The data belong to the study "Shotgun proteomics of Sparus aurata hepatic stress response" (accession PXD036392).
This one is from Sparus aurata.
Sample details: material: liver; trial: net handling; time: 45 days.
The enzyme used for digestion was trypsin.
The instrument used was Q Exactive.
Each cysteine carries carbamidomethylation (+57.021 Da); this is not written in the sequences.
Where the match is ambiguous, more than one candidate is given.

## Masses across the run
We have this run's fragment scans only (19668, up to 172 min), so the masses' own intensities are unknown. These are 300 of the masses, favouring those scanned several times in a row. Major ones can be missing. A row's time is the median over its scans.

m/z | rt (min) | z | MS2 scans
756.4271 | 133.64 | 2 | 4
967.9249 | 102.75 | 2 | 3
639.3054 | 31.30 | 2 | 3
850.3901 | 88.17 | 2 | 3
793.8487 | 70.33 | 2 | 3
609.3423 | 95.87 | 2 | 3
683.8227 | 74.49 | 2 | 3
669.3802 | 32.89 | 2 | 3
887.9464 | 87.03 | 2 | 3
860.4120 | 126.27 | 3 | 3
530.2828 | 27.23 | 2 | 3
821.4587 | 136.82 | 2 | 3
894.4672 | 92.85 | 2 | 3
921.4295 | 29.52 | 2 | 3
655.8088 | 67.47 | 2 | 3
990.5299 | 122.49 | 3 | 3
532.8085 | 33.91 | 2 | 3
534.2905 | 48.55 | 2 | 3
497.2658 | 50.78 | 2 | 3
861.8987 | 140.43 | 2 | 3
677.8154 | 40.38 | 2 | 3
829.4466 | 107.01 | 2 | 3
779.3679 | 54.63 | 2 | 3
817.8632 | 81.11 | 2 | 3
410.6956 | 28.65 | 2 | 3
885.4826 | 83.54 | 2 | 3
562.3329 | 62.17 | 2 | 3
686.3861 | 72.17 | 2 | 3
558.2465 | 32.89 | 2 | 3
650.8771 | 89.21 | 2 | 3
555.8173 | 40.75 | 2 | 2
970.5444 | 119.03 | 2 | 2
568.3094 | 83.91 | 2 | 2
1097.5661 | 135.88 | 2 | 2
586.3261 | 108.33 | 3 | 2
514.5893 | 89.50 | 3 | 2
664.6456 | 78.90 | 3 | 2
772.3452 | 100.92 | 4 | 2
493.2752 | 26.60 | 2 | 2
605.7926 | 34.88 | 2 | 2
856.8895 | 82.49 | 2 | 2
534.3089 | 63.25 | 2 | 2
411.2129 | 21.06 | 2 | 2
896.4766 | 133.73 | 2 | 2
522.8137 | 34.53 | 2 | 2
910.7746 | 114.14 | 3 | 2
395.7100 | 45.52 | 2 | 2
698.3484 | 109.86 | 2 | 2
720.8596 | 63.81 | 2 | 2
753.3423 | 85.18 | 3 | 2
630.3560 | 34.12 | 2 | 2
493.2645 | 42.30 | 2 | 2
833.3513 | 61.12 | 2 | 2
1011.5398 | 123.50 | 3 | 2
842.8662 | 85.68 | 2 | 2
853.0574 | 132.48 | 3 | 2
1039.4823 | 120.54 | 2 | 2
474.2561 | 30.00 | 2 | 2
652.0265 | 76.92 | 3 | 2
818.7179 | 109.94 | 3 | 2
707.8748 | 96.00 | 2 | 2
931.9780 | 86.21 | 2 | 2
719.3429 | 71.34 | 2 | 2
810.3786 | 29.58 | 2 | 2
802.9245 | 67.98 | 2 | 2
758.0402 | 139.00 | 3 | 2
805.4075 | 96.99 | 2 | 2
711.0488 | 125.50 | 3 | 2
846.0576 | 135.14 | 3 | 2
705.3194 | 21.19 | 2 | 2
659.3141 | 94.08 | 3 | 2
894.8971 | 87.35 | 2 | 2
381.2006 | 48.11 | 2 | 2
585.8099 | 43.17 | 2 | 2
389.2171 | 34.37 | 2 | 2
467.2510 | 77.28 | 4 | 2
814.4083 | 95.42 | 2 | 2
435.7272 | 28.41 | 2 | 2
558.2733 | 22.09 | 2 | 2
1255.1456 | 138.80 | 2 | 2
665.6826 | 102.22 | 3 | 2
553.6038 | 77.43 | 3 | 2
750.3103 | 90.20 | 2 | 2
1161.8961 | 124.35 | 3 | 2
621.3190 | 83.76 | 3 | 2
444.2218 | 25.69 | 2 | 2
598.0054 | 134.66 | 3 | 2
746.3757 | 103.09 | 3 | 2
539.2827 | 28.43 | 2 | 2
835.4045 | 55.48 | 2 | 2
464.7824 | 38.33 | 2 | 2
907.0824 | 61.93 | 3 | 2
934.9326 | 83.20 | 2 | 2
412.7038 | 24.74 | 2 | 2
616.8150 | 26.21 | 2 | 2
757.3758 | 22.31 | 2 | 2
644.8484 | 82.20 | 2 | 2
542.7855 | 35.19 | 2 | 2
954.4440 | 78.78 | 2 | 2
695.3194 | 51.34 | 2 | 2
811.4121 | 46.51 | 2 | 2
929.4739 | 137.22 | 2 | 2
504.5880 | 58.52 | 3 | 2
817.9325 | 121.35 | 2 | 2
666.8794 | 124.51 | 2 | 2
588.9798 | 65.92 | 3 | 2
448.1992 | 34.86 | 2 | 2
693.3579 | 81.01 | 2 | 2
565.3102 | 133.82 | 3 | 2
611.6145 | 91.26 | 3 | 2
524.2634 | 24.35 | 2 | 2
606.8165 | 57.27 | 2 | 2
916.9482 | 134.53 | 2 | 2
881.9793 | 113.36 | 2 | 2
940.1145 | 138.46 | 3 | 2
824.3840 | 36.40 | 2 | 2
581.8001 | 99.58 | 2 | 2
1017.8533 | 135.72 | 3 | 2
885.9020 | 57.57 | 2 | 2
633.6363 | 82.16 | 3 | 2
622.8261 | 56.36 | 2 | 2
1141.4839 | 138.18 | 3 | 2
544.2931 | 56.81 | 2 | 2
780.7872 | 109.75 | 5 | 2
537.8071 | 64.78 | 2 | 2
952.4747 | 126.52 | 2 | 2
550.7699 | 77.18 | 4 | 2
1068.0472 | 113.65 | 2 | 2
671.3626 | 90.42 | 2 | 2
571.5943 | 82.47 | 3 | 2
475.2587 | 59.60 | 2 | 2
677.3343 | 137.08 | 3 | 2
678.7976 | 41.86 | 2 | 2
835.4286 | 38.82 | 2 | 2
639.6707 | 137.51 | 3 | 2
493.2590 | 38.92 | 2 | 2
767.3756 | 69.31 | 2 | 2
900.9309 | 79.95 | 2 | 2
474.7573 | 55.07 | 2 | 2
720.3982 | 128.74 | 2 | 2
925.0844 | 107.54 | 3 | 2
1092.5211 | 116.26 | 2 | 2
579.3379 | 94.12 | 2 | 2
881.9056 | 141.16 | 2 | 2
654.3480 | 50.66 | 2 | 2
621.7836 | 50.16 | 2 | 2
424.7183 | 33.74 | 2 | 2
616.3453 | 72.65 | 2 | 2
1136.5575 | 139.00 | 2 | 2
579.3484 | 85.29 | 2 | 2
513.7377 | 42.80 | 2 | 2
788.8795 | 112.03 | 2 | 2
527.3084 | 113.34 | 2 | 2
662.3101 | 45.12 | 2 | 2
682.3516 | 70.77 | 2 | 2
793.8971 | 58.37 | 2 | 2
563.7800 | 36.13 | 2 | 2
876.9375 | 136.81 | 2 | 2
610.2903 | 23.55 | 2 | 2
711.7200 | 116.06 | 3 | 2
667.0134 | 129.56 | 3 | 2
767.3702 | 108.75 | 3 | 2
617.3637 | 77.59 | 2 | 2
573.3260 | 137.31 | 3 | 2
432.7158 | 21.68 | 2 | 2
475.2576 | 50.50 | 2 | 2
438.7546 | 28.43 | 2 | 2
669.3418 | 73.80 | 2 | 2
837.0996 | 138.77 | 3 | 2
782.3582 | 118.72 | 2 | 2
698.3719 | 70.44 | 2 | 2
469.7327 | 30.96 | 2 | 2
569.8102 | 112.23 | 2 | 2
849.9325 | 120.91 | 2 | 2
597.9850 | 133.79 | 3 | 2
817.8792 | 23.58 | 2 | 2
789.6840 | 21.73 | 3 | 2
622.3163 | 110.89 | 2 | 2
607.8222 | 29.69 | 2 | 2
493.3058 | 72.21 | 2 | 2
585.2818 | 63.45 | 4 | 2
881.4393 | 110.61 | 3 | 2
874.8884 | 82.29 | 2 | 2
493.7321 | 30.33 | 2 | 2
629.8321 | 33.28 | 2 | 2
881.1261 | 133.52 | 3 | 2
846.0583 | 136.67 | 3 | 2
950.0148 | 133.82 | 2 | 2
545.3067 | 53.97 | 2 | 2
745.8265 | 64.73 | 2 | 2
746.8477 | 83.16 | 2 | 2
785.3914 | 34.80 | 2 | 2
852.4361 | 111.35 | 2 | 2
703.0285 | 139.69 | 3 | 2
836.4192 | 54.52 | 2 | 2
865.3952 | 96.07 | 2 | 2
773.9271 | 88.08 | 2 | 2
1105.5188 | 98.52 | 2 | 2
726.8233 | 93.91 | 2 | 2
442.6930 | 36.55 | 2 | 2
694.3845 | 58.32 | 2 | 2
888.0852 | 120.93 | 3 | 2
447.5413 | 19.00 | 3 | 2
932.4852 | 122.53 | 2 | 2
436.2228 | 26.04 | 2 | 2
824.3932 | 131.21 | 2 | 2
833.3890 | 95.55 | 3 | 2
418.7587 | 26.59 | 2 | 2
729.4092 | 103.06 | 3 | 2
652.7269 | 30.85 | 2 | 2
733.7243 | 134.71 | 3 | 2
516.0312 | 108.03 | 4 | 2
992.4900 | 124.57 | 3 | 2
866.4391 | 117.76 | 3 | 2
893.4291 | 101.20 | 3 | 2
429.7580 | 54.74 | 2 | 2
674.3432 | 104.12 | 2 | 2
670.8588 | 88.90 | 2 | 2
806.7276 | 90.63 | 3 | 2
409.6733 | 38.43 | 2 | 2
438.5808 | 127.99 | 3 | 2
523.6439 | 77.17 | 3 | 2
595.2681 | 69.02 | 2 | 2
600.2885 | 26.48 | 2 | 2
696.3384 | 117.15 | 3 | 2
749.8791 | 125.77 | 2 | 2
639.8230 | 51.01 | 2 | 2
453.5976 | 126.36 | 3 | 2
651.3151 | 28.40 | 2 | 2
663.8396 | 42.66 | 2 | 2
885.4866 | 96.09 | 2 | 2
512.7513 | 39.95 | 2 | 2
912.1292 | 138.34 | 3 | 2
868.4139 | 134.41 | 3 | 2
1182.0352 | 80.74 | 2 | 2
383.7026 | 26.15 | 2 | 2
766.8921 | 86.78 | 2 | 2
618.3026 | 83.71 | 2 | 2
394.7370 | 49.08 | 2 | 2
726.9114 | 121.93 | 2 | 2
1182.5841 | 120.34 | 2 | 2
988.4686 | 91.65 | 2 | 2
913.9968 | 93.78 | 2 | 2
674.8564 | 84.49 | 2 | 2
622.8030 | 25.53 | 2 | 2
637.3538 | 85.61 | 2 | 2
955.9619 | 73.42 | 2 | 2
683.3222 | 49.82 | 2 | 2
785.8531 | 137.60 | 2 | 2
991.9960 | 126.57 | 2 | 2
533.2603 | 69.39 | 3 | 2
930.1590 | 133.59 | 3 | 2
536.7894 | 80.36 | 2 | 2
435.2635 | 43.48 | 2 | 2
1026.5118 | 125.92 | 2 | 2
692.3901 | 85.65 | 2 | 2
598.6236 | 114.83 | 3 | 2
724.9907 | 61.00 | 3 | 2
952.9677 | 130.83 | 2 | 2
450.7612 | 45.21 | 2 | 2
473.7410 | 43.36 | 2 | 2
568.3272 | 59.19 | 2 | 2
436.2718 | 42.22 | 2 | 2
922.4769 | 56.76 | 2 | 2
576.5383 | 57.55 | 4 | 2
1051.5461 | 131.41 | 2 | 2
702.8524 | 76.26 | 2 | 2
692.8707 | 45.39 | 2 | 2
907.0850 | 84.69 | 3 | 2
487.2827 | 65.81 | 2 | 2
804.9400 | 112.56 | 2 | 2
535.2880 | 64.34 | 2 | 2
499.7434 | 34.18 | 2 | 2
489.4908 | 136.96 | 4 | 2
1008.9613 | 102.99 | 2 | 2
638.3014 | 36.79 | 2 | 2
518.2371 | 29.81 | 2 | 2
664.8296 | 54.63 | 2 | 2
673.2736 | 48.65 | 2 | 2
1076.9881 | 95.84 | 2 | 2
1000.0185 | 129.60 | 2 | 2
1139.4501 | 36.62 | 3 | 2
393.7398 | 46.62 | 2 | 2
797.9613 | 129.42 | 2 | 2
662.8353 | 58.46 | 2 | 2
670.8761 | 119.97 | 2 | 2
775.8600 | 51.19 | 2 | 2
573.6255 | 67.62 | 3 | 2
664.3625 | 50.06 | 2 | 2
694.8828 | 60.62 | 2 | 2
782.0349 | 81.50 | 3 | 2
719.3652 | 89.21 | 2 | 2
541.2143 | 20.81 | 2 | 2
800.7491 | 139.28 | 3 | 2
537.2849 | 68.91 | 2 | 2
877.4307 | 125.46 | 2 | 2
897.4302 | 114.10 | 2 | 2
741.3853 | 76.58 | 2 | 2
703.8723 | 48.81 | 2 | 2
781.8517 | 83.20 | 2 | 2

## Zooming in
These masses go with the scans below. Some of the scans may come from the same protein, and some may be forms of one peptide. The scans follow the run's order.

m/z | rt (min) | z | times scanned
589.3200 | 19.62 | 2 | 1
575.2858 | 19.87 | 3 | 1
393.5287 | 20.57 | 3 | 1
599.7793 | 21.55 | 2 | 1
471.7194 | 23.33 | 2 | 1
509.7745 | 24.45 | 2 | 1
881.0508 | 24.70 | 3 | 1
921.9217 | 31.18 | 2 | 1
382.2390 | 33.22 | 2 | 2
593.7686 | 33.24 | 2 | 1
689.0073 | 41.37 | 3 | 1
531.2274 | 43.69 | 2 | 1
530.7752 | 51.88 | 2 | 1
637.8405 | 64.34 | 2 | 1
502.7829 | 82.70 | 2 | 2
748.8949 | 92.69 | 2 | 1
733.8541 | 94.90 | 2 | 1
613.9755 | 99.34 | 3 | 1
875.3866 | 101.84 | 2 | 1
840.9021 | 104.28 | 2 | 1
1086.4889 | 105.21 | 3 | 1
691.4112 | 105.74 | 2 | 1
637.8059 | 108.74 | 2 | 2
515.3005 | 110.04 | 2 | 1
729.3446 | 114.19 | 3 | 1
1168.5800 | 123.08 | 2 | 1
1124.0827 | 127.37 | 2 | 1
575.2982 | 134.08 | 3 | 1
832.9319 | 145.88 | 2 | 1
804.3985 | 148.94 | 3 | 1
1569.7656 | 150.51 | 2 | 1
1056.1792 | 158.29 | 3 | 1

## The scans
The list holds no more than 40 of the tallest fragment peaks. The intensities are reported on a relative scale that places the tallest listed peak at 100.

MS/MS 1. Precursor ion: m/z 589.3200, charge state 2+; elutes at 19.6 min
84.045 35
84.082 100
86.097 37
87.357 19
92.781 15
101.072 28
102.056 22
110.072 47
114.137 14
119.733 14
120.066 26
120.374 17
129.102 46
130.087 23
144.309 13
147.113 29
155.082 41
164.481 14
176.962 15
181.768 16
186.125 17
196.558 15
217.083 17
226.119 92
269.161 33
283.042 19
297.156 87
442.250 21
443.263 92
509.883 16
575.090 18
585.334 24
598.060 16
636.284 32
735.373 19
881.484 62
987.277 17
Ranked matches: {"PGAAPAQAAPAQK": 0.99}
From: Bifunctional glutamate/proline--tRNA ligase (EPRS1, A0A671YUF6)
Peak annotations:
84.045 immonium Q-NH3
84.082 immonium K-NH3
101.072 immonium Q
129.102 y(1)-H2O
130.087 y(1)-NH3
147.113 y(1)
155.082 b(2)
226.119 b(3)
269.161 a(4)
297.156 b(4)
443.263 y(4)
585.334 y(6)
735.373 b(9)
881.484 y(9)

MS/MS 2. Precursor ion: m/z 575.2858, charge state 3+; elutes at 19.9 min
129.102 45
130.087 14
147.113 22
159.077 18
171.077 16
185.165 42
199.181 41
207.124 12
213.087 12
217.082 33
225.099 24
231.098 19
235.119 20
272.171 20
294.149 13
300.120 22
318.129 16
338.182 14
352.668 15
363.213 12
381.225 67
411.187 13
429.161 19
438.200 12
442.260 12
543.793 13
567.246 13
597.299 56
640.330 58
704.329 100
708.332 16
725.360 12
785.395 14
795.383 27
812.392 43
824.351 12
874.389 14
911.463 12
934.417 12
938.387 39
Ranked matches: {"LISHCTTVSQSEPHK": 0.90}
From: Peroxisomal N(1)-acetyl-spermine/spermidine oxidase-like (LOC115596375, A0A671YJQ3)
Peak annotations:
129.102 y(1)-H2O
130.087 y(1)-NH3
147.113 y(1)
199.181 a(2)
338.182 ISH internal
363.213 y(3)-H2O
381.225 y(3)
597.299 y(5)
708.332 y(6)-NH3
725.360 y(6)
795.383 b(7)-H2O
812.392 y(7)
911.463 y(8)

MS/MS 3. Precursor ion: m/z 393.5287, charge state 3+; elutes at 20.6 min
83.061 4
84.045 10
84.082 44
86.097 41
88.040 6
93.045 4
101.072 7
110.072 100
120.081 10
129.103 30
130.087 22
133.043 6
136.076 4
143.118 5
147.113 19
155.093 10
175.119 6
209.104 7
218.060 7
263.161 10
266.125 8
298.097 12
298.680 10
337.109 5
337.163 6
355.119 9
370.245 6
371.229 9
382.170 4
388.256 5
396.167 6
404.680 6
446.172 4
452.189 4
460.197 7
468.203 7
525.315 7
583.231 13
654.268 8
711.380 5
Ranked matches: {"HCGLDAHQLK": 0.99}
From: Electron transfer flavoprotein-ubiquinone oxidoreductase (ETFDH, A0A671VQ53)
Peak annotations:
84.045 immonium Q-NH3
84.082 immonium K-NH3
86.097 immonium L/I
88.040 immonium D
101.072 immonium Q
110.072 immonium H
129.103 y(1)-H2O
130.087 y(1)-NH3
133.043 immonium C(cam)
147.113 y(1)
209.104 AH internal
218.060 CG internal
263.161 y(4)^2+
266.125 HQ internal
298.097 b(2)
298.680 y(5)^2+
337.109 b(3)-H2O
337.163 AHQ internal
355.119 b(3)
370.245 y(3)-H2O
371.229 y(3)-NH3
388.256 y(3)
396.167 b(7)^2+
446.172 CGLD internal
452.189 DAHQ internal
460.197 b(8)^2+
468.203 b(4)
525.315 y(4)
583.231 b(5)
654.268 b(6)
711.380 y(6)

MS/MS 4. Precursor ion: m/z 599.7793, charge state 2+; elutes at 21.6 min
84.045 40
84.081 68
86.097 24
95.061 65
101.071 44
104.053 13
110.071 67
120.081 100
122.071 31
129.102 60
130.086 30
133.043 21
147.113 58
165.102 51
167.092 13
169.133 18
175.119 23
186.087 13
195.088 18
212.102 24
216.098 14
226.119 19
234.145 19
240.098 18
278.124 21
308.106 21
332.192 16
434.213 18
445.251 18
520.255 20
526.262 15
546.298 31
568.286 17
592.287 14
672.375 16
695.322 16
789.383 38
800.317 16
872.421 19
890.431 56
Ranked matches: {"DPNHEIQMSK": 0.90}
From: Si:ch211-255i20.3 (si:ch211-255i20.3, A0A671Y344)
Peak annotations:
84.045 immonium E-H2O
84.081 immonium K-NH3
86.097 immonium L/I
101.071 immonium Q
104.053 immonium M
110.071 immonium H
129.102 y(1)-H2O
130.086 y(1)-NH3
147.113 y(1)
234.145 y(2)
872.421 y(7)

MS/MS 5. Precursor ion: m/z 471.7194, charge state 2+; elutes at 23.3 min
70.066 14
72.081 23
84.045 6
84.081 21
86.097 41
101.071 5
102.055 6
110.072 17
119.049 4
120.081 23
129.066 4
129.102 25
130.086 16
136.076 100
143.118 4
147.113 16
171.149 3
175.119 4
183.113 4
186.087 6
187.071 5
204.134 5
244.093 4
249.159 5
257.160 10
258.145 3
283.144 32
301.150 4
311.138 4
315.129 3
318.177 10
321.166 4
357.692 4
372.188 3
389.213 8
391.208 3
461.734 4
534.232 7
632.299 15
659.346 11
Ranked matches: {"YFDQANGK": 0.99}
From: Elongation factor 2 (EEF2, A0A671UK57)
Peak annotations:
84.045 immonium Q-NH3
84.081 immonium K-NH3
101.071 immonium Q
120.081 immonium F
129.102 y(1)-H2O
130.086 y(1)-NH3
136.076 immonium Y
147.113 y(1)
186.087 AN internal
204.134 y(2)
244.093 DQ internal
283.144 a(2)
301.150 y(3)-NH3
311.138 b(2)
315.129 DQA internal
318.177 y(3)
372.188 y(4)-NH3
389.213 y(4)
632.299 y(6)

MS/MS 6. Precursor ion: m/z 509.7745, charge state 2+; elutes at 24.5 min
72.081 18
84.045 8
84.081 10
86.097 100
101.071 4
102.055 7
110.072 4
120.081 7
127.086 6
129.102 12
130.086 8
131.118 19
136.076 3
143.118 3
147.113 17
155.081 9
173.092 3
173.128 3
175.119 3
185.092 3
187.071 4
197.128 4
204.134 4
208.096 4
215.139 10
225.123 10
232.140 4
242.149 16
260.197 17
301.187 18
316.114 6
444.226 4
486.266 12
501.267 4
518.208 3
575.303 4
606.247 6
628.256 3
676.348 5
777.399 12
Ranked matches: {"IQTTAEDIK": 0.99}
From: Apolipoprotein Ea (A0A671Z2J6)
Peak annotations:
84.045 immonium E-H2O
84.081 immonium K-NH3
86.097 immonium L/I
101.071 immonium Q
102.055 immonium E
129.102 y(1)-H2O
130.086 y(1)-NH3
147.113 y(1)
155.081 TA-H2O internal
173.092 TA internal
225.123 b(2)-NH3
242.149 b(2)
260.197 y(2)
316.114 AED internal
444.226 y(8)-H2O^2+
575.303 y(5)
676.348 y(6)
777.399 y(7)

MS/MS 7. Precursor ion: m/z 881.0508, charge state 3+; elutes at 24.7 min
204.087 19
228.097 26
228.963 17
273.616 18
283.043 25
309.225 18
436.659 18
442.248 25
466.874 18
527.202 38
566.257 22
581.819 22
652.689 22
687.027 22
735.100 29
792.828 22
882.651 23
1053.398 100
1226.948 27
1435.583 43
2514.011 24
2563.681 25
Ranked matches: {"ASSSSSEQQVSKPGEVPCDDCTGTK": 0.60}
From: Zinc finger protein RFP-like (LOC115587329, A0A671VFH7), if the peptide is right
Peak annotations:
228.097 b(3)-H2O
527.202 y(9)^2+
566.257 y(5)
1053.398 y(9)
1435.583 y(13)

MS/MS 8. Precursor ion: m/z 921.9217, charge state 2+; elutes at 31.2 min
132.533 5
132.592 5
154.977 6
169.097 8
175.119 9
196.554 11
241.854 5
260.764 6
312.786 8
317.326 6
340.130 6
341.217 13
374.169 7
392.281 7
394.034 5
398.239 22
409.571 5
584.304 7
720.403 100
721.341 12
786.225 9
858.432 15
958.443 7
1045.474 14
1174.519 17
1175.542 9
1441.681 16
Ranked matches: unknown

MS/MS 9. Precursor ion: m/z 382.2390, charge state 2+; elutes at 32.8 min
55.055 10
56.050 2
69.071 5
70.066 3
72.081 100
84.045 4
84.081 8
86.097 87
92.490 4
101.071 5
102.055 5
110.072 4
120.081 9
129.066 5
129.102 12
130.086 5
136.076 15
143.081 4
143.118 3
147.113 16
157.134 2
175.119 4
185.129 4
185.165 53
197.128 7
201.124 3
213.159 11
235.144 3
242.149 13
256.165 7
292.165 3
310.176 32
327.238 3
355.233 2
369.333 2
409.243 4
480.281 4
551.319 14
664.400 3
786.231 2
Ranked matches: {"VLAAVYK": 0.95}
From: Fructose-bisphosphate aldolase B (aldob, P53447)
Peak annotations:
72.081 immonium V
84.081 immonium K-NH3
86.097 immonium L/I
129.102 y(1)-H2O
130.086 y(1)-NH3
136.076 immonium Y
143.081 AA internal
147.113 y(1)
157.134 LA-CO internal
185.129 LA internal
185.165 a(2)
213.159 b(2)
242.149 AAV internal
256.165 LAA internal
292.165 y(2)-H2O
310.176 y(2)
327.238 a(4)
355.233 b(4)
409.243 y(3)
480.281 y(4)
551.319 y(5)
664.400 y(6)

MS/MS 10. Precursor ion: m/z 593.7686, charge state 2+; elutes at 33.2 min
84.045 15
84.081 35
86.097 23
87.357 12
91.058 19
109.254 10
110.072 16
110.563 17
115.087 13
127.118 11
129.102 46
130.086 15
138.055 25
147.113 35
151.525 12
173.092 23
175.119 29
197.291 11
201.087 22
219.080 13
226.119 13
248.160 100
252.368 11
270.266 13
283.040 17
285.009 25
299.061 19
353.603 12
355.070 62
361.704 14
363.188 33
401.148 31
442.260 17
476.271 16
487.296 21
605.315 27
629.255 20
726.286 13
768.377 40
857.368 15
Ranked matches: {"EAAM[Oxidation]YEIDTK": 0.99}
From: Ependymin-2-like (LOC115590600, A0A671U347)
Peak annotations:
84.045 immonium E-H2O
84.081 immonium K-NH3
86.097 immonium L/I
129.102 y(1)-H2O
130.086 y(1)-NH3
147.113 y(1)
173.092 a(2)
201.087 b(2)
248.160 y(2)
363.188 y(3)
401.148 b(4)-H2O
476.271 y(4)
605.315 y(5)
768.377 y(6)

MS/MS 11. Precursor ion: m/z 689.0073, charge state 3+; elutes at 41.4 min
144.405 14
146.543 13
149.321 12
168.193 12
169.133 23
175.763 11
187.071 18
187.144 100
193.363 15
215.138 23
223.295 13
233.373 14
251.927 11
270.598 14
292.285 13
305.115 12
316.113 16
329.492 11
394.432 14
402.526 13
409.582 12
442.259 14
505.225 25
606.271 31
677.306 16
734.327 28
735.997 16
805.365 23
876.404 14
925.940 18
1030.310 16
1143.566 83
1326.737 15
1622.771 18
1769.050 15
Ranked matches: {"TLTGEEYKPVAAAGATGGEDK": 0.90}
From: Bifunctional glutamate/proline--tRNA ligase (EPRS1, A0A671YUF6)
Peak annotations:
187.071 GE internal
187.144 a(2)
215.138 b(2)
316.113 GEE internal
505.225 y(5)
606.271 y(6)
677.306 y(7)
734.327 y(8)
805.365 y(9)
876.404 y(10)
925.940 y(19)^2+
1143.566 y(13)

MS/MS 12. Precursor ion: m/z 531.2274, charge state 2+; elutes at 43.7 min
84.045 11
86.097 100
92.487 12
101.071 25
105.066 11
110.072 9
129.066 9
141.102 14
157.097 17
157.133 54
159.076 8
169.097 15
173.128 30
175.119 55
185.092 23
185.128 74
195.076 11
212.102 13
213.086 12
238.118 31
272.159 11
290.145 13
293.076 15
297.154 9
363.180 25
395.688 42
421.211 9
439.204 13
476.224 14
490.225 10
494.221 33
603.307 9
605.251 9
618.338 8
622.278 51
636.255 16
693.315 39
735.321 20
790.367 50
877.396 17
Ranked matches: {"NPDVCWDR": 0.90}
From: Cytochrome c oxidase subunit NDUFA4 (NDUFA4, A0A0F6MWY3)
Peak annotations:
175.119 y(1)
195.076 b(2)-NH3
212.102 b(2)
290.145 y(2)
476.224 y(3)
636.255 y(4)
735.321 y(5)
Looks chimeric with: LASPAQMGMR (2+), giving b(2) 185.128, b(3) 272.159, y(3) 363.180, y(4) 494.221, y(5) 622.278, y(6) 693.315, y(7) 790.367, y(8) 877.396

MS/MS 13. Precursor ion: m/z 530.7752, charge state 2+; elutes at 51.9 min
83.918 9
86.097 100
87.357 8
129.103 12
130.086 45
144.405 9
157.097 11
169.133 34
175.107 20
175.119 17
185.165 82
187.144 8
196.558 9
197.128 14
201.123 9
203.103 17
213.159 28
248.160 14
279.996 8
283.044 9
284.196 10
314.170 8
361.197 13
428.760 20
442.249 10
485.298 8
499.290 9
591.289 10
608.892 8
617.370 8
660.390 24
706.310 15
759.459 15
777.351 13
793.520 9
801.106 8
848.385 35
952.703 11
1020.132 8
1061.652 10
Ranked matches: {"LVAADTEWR": 0.99}
From: Serine--tRNA ligase, cytoplasmic (SARS1, A0A671UBC4)
Peak annotations:
86.097 immonium L/I
175.119 y(1)
185.165 a(2)
213.159 b(2)
284.196 b(3)
361.197 y(2)
591.289 y(4)
706.310 y(5)
777.351 y(6)
848.385 y(7)

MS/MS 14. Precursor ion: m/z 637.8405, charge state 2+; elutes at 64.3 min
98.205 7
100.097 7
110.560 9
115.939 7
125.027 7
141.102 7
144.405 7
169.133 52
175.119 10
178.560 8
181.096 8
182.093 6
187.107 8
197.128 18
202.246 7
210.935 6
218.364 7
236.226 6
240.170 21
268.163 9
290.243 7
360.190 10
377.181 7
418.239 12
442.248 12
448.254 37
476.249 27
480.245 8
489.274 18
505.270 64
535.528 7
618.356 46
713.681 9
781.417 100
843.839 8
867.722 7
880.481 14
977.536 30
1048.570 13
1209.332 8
Ranked matches: {"EPAPVYLSGVSR": 0.99}
From: C-type lectin domain family 10 member A (CLEC10A, A0A0E3EKP6)
Peak annotations:
169.133 PV-CO internal
175.119 y(1)
187.107 VS internal
197.128 PV internal
268.163 APV internal
360.190 PVY internal
377.181 b(4)-H2O
418.239 y(4)
476.249 b(5)-H2O
489.274 y(9)^2+
505.270 y(5)
618.356 y(6)
781.417 y(7)
880.481 y(8)
977.536 y(9)
1048.570 y(10)

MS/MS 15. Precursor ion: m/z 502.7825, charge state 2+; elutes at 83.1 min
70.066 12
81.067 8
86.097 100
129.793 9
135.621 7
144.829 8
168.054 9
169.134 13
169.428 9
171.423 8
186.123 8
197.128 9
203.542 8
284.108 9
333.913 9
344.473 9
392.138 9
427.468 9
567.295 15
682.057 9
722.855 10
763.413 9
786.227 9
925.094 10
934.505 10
Ranked matches: {"AGIPVYAWK": 0.55}
From: adenosylhomocysteinase (AHCY, A0A671UQ44), if the peptide is right
Peak annotations:
70.066 immonium P
86.097 immonium L/I
169.134 PV-CO internal
197.128 PV internal
567.295 y(4)
763.413 y(6)

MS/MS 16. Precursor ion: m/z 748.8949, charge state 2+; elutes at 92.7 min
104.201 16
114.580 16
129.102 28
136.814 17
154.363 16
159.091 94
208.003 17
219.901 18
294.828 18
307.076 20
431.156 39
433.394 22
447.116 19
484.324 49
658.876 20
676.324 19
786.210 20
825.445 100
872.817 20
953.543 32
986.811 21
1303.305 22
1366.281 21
Ranked matches: {"DEWLKPEDLPVR": 0.90}
From: Serine--tRNA ligase, cytoplasmic (SARS1, A0A671UBC4)
Peak annotations:
159.091 immonium W
431.156 b(3)
484.324 y(4)
825.445 y(7)
953.543 y(8)

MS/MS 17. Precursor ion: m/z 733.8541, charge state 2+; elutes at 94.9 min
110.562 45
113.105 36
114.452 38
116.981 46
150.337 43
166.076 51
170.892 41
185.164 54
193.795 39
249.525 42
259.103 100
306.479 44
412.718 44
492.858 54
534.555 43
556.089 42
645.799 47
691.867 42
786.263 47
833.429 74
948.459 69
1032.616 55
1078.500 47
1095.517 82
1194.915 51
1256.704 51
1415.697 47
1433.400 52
Ranked matches: {"SGNLFDCGNLTIR": 0.90}
From: 2-oxoisovalerate dehydrogenase subunit beta, mitochondrial (BCKDHB, A0A671WER6)
Peak annotations:
259.103 b(3)
833.429 y(7)
948.459 y(8)
1078.500 y(9)-NH3
1095.517 y(9)

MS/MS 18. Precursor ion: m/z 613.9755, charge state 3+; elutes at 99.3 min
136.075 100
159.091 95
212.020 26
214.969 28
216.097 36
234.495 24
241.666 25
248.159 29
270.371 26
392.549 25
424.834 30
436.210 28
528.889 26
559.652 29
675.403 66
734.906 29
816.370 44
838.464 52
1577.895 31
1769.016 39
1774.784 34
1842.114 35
Ranked matches: {"KEENLSDWYSQVITK": 0.90}
From: Bifunctional glutamate/proline--tRNA ligase (EPRS1, A0A671YUF6)
Peak annotations:
136.075 immonium Y
159.091 immonium W
216.097 SQ internal
248.159 y(2)
675.403 y(6)
816.370 b(7)
838.464 y(7)

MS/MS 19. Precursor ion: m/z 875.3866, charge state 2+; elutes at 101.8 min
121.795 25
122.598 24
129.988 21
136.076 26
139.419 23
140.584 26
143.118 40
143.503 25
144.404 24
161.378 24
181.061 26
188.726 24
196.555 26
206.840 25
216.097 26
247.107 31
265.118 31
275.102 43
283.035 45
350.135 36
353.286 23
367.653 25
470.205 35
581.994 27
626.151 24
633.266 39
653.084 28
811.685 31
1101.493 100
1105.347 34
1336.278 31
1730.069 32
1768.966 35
Ranked matches: {"EYGIADPEEIYCYK": 0.90}
From: Acyl-coenzyme A oxidase (ACOX1, A0A671YGZ3)
Peak annotations:
136.076 immonium Y
265.118 a(2)
275.102 b(2)-H2O
350.135 b(3)
470.205 y(3)
633.266 y(4)
1101.493 y(8)

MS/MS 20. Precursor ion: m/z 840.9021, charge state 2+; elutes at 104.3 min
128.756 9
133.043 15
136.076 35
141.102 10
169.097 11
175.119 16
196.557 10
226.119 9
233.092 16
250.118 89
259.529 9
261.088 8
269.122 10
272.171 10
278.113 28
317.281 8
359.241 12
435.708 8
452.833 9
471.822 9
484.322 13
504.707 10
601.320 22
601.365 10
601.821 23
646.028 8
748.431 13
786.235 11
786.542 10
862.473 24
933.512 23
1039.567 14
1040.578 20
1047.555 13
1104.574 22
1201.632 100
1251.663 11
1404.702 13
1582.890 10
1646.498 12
Ranked matches: {"NYSDPGNANFLEAIR": 0.99}
From: NSFL1 cofactor p47 (NSFL1C, A0A671WXW5)
Peak annotations:
136.076 immonium Y
175.119 y(1)
250.118 a(2)
261.088 b(2)-NH3
269.122 PGN internal
278.113 b(2)
359.241 y(3)
601.320 y(11)^2+
601.365 y(5)
601.821 y(11)^2+ 13C
748.431 y(6)
862.473 y(7)
933.512 y(8)
1047.555 y(9)
1104.574 y(10)
1201.632 y(11)

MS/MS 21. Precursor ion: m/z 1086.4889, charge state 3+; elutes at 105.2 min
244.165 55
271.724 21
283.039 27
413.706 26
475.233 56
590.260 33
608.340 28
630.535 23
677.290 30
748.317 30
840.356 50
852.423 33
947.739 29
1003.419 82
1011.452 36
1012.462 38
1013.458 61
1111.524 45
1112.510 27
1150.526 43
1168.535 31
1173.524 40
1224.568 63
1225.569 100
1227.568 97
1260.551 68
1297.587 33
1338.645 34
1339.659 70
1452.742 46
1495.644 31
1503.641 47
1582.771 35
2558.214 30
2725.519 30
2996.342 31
Ranked matches: {"EGAQTTIHCAVEESLQNESGLYYSDCAPK": 0.90}
From: Retinol dehydrogenase 12-like (LOC115587217, A0A671XJT4)
Peak annotations:
244.165 y(2)
475.233 y(4)
590.260 y(5)
677.290 y(6)
840.356 y(7)
1003.419 y(8)
1150.526 b(11)-H2O
1168.535 b(11)
1173.524 y(10)
1260.551 y(11)
1297.587 b(12)
1495.644 b(14)-H2O
1503.641 y(13)

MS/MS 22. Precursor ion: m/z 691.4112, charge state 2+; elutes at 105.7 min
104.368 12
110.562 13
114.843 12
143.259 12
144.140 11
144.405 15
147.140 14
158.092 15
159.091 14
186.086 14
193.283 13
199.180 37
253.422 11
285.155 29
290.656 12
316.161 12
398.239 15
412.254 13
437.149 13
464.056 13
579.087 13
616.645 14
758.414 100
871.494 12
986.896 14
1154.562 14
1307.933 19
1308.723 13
Ranked matches: {"NAVLLIPGALGSTR": 0.90}
From: Biphenyl hydrolase like (BPHL, A0A671VYA5)
Peak annotations:
158.092 a(2)
186.086 b(2)
285.155 b(3)
398.239 b(4)
758.414 y(8)
871.494 y(9)

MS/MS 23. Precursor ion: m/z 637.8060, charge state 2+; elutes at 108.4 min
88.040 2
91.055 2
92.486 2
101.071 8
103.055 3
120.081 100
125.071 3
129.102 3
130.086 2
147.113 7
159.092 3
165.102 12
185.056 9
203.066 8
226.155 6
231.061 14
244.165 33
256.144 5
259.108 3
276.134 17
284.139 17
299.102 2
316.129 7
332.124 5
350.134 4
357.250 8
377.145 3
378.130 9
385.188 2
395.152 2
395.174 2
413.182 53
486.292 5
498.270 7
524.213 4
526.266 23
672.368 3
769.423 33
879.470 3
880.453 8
Ranked matches: {"DDFQPWEIPK": 0.99}
From: Ependymin-2-like (LOC115590600, A0A671U347)
Peak annotations:
88.040 a(1)
101.071 immonium Q
120.081 immonium F
129.102 y(1)-H2O
130.086 y(1)-NH3
147.113 y(1)
159.092 immonium W
203.066 a(2)
226.155 y(2)-H2O
231.061 b(2)
244.165 y(2)
256.144 PW-CO internal
276.134 FQ internal
284.139 PW internal
316.129 WE internal
350.134 a(3)
357.250 y(3)
378.130 b(3)
395.174 PWE-H2O internal
413.182 PWE internal
486.292 y(4)
526.266 PWEI internal
672.368 y(5)
769.423 y(6)
879.470 y(7)-H2O
880.453 y(7)-NH3

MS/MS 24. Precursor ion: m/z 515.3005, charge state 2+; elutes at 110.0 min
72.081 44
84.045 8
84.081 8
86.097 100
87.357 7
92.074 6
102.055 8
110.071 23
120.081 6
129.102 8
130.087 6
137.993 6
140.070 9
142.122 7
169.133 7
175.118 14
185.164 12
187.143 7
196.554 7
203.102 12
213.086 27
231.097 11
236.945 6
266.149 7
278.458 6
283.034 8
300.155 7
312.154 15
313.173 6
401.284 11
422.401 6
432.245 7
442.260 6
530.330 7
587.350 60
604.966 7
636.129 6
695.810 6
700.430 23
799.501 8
Ranked matches: {"ETVLGELLR": 0.99}
From: V-type proton ATPase subunit G (ATP6V1G1, A0A671W205)
Peak annotations:
72.081 immonium V
84.045 immonium E-H2O
86.097 immonium L/I
102.055 a(1)
175.118 y(1)
203.102 a(2)
213.086 b(2)-H2O
231.097 b(2)
300.155 LGE internal
312.154 b(3)-H2O
401.284 y(3)
442.260 y(8)-NH3^2+
530.330 y(4)
587.350 y(5)
700.430 y(6)
799.501 y(7)

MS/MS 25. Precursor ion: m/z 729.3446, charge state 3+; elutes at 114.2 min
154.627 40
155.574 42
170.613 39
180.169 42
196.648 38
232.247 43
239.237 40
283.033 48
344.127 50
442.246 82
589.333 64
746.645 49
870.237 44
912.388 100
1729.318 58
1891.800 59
Ranked matches: {"DCLDHSALPMDGATLTEALR": 0.60}
From: Clustered mitochondria protein homolog (CLUH, A0A671XM97), if the peptide is right
Peak annotations:
589.333 y(5)
912.388 b(8)

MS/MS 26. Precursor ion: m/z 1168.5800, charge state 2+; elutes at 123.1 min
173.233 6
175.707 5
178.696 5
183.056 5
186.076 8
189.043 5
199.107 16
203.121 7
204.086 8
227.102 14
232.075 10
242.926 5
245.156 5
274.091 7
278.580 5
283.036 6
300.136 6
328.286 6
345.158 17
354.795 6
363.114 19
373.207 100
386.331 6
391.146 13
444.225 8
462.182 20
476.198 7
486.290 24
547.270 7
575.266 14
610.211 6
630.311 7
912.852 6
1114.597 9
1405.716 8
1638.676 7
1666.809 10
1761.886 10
Ranked matches: {"VMCAILENYQTEEGIVIPEK": 0.90}
From: Serine--tRNA ligase, cytoplasmic (SARS1, A0A671UBC4)
Peak annotations:
199.107 PE-CO internal
203.121 a(2)
227.102 PE internal
232.075 CA internal
345.158 CAI internal
363.114 MCA internal
373.207 y(3)
391.146 b(3)
462.182 b(4)
476.198 MCAI internal
486.290 y(4)
547.270 a(5)
575.266 b(5)
1114.597 y(10)
1405.716 y(12)
1761.886 y(15)

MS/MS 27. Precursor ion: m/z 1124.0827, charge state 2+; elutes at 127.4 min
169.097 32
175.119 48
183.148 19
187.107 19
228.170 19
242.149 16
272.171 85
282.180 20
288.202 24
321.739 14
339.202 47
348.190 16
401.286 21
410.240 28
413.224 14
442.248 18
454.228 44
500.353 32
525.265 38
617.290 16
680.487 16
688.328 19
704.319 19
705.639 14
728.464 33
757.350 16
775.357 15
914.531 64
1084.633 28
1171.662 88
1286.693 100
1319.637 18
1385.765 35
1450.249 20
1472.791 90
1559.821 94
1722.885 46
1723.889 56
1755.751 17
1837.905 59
Ranked matches: {"APLQDYSSVDSGLGEEVVILR": 0.99}
From: Zgc:152830 (zgc:152830, A0A671U9K6)
Peak annotations:
169.097 b(2)
175.119 y(1)
187.107 SV internal
242.149 LQ internal
282.180 b(3)
288.202 y(2)
339.202 PLQ internal
401.286 y(3)
410.240 b(4)
454.228 PLQD internal
500.353 y(4)
525.265 b(5)
617.290 PLQDY internal
688.328 b(6)
704.319 PLQDYS internal
728.464 y(6)
757.350 b(7)-H2O
775.357 b(7)
914.531 y(8)
1084.633 y(10)
1171.662 y(11)
1286.693 y(12)
1385.765 y(13)
1472.791 y(14)
1559.821 y(15)
1722.885 y(16)
1723.889 y(16) 13C
1837.905 y(17)

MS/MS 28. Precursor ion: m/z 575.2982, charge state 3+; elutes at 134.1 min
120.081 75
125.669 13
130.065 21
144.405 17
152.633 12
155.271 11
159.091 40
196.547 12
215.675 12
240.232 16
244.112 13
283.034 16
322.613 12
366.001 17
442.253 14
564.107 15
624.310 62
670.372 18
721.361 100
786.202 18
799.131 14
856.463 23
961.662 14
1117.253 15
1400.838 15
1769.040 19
Ranked matches: {"KLDLEAWFPGSSAFR": 0.90}
From: Serine--tRNA ligase, cytoplasmic (SARS1, A0A671UBC4)
Peak annotations:
120.081 immonium F
159.091 immonium W
624.310 y(6)
670.372 b(6)
721.361 y(7)
856.463 b(7)

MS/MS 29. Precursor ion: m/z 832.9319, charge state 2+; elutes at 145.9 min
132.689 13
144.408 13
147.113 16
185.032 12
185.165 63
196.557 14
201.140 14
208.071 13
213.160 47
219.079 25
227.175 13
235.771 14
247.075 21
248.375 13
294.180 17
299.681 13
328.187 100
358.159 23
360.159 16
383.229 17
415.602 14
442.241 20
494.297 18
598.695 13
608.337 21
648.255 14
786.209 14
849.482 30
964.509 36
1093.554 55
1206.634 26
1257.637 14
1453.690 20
Ranked matches: {"LVDMLEDIQNSLFK": 0.99}
From: Bifunctional glutamate/proline--tRNA ligase (EPRS1, A0A671YUF6)
Peak annotations:
147.113 y(1)
185.165 a(2)
213.160 b(2)
219.079 DM-CO internal
247.075 DM internal
294.180 y(2)
328.187 b(3)
358.159 LED internal
360.159 DML internal
494.297 y(4)
608.337 y(5)
849.482 y(7)
964.509 y(8)
1093.554 y(9)
1206.634 y(10)

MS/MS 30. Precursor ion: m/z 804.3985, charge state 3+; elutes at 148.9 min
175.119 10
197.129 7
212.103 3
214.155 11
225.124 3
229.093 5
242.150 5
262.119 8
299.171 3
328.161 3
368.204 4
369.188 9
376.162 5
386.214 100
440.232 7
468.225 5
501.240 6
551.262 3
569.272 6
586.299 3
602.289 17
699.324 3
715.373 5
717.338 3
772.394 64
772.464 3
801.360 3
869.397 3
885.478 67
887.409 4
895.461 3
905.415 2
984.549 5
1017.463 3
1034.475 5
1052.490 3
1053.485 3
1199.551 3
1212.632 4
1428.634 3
Ranked matches: {"QLGWTMTSFFNNVIGITDPNR": 0.99}
From: Ependymin-2-like (LOC115590600, A0A671U347)
Peak annotations:
175.119 y(1)
212.103 PN internal
214.155 a(2)
225.124 b(2)-NH3
229.093 NN internal
242.150 b(2)
262.119 FN internal
299.171 b(3)
328.161 NNV internal
368.204 y(3)-H2O
369.188 y(3)-NH3
376.162 FNN internal
386.214 y(3)
468.225 b(4)-NH3
501.240 y(4)
569.272 b(5)-NH3
586.299 b(5)
602.289 y(5)
699.324 b(6)-H2O
715.373 y(6)
717.338 b(6)
772.394 y(7)
801.360 b(7)-NH3
885.478 y(8)
887.409 b(8)-H2O
905.415 b(8)
984.549 y(9)
1034.475 b(9)-H2O
1052.490 b(9)
1053.485 b(9) 13C
1199.551 b(10)
1212.632 y(11)

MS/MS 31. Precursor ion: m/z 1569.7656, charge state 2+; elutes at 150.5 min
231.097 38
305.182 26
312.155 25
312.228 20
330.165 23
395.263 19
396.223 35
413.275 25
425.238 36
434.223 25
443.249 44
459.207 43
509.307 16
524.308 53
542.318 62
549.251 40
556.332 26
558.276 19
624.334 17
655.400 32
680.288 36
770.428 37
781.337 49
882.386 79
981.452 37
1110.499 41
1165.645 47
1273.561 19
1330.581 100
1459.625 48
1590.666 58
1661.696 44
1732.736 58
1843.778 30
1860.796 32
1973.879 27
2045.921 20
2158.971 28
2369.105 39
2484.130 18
Ranked matches: {"VIVTEIDPINALQAAMEGYEVTTMDEASK": 0.99}
From: adenosylhomocysteinase (AHCY, A0A671UQ44)
Peak annotations:
231.097 TE internal
305.182 y(3)
312.155 VTE-H2O internal
312.228 b(3)
330.165 VTE internal
395.263 b(4)-H2O
396.223 PINA internal
413.275 b(4)
434.223 y(4)
443.249 IVTE internal
459.207 TEID internal
509.307 PINAL internal
524.308 b(5)-H2O
542.318 b(5)
549.251 y(5)
655.400 b(6)
680.288 y(6)
770.428 b(7)
781.337 y(7)
882.386 y(8)
981.452 y(9)
1110.499 y(10)
1165.645 b(11)
1273.561 y(11)
1330.581 y(12)
1459.625 y(13)
1590.666 y(14)
1661.696 y(15)
1732.736 y(16)
1843.778 y(17)-NH3
1860.796 y(17)
1973.879 y(18)
2158.971 y(20)
2369.105 y(22)
2484.130 y(23)

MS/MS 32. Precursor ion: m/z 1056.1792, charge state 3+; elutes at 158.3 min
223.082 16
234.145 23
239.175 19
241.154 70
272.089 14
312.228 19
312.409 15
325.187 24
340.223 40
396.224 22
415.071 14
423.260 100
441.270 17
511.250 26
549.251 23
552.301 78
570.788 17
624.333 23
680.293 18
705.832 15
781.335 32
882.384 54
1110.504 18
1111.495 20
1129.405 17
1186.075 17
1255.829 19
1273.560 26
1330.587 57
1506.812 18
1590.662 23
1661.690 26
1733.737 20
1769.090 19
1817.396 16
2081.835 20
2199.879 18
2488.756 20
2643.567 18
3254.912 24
Ranked matches: {"[Formyl]-VIVTEIDPINALQAAMEGYEVTTMDEASK": 0.40}
From: adenosylhomocysteinase (AHCY, A0A671UQ44), if the peptide is right
Peak annotations:
234.145 y(2)
241.154 b(2)
312.228 a(3)
325.187 PIN internal
340.223 b(3)
396.224 PINA internal
423.260 b(4)-H2O
441.270 b(4)
549.251 y(5)
552.301 b(5)-H2O
680.293 y(6)
781.335 y(7)
882.384 y(8)
1110.504 y(10)
1273.560 y(11)
1330.587 y(12)
1590.662 y(14)
1661.690 y(15)

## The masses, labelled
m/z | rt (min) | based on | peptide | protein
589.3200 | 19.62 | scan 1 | PGAAPAQAAPAQK | EPRS1
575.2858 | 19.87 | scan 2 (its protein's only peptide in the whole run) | LISHCTTVSQSEPHK | Peroxisomal N(1)-acetyl-spermine/spermidine oxidase-like (A0A671YJQ3) (rests on one peptide)
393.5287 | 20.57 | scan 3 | HCGLDAHQLK | ETFDH
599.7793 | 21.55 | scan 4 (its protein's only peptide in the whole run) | DPNHEIQMSK | si:ch211-255i20.3 (rests on one peptide)
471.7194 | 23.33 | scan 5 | YFDQANGK | EEF2
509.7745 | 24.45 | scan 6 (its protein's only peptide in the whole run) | IQTTAEDIK | Apolipoprotein Ea (A0A671Z2J6) (rests on one peptide)
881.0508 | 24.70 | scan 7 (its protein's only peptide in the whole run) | ASSSSSEQQVSKPGEVPCDDCTGTK (uncertain) | Zinc finger protein RFP-like (A0A671VFH7), if the peptide is right (rests on one peptide)
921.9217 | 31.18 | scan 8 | unassigned | -
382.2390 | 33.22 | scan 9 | VLAAVYK | aldob
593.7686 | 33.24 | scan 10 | EAAM[Oxidation]YEIDTK | Ependymin-2-like (A0A671U347)
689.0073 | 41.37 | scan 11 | TLTGEEYKPVAAAGATGGEDK | EPRS1
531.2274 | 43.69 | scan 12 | NPDVCWDR | NDUFA4
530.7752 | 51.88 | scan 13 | LVAADTEWR | SARS1
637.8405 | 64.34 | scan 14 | EPAPVYLSGVSR | CLEC10A
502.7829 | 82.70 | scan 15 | AGIPVYAWK (uncertain) | AHCY, if the peptide is right
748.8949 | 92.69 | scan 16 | DEWLKPEDLPVR | SARS1
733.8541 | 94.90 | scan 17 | SGNLFDCGNLTIR | BCKDHB
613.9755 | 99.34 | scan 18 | KEENLSDWYSQVITK | EPRS1
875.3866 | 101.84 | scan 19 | EYGIADPEEIYCYK | ACOX1
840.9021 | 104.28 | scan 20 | NYSDPGNANFLEAIR | NSFL1C
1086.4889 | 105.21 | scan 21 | EGAQTTIHCAVEESLQNESGLYYSDCAPK | Retinol dehydrogenase 12-like (A0A671XJT4)
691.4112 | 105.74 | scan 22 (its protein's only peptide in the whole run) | NAVLLIPGALGSTR | BPHL (rests on one peptide)
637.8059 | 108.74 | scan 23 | DDFQPWEIPK | Ependymin-2-like (A0A671U347)
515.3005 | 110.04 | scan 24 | ETVLGELLR | ATP6V1G1
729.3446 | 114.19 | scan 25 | DCLDHSALPMDGATLTEALR (uncertain) | CLUH, if the peptide is right
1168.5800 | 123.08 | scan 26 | VMCAILENYQTEEGIVIPEK | SARS1
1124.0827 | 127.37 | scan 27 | APLQDYSSVDSGLGEEVVILR | Zgc:152830 (A0A671U9K6)
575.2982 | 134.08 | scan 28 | KLDLEAWFPGSSAFR | SARS1
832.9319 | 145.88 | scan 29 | LVDMLEDIQNSLFK | EPRS1
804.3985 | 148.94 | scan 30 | QLGWTMTSFFNNVIGITDPNR | Ependymin-2-like (A0A671U347)
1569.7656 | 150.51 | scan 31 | VIVTEIDPINALQAAMEGYEVTTMDEASK | AHCY
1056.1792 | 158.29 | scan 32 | [Formyl]-VIVTEIDPINALQAAMEGYEVTTMDEASK (only a guess) | AHCY, if the peptide is right

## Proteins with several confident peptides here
- Scans 1, 11, 18 and 29: 4 peptides of Bifunctional glutamate/proline--tRNA ligase (EPRS1, A0A671YUF6). These scans cover residues 957-969, 1108-1128, 1183-1197 and 1564-1577 of its 1675 residues.
- Scans 10, 23 and 30: 3 peptides of Ependymin-2-like (LOC115590600, A0A671U347). These scans cover residues 79-88, 99-108 and 162-182 of its 213 residues.
- Scans 13, 16, 26 and 28: 4 peptides of Serine--tRNA ligase, cytoplasmic (SARS1, A0A671UBC4). These scans cover residues 78-86, 324-335, 418-432 and 478-497 of its 553 residues.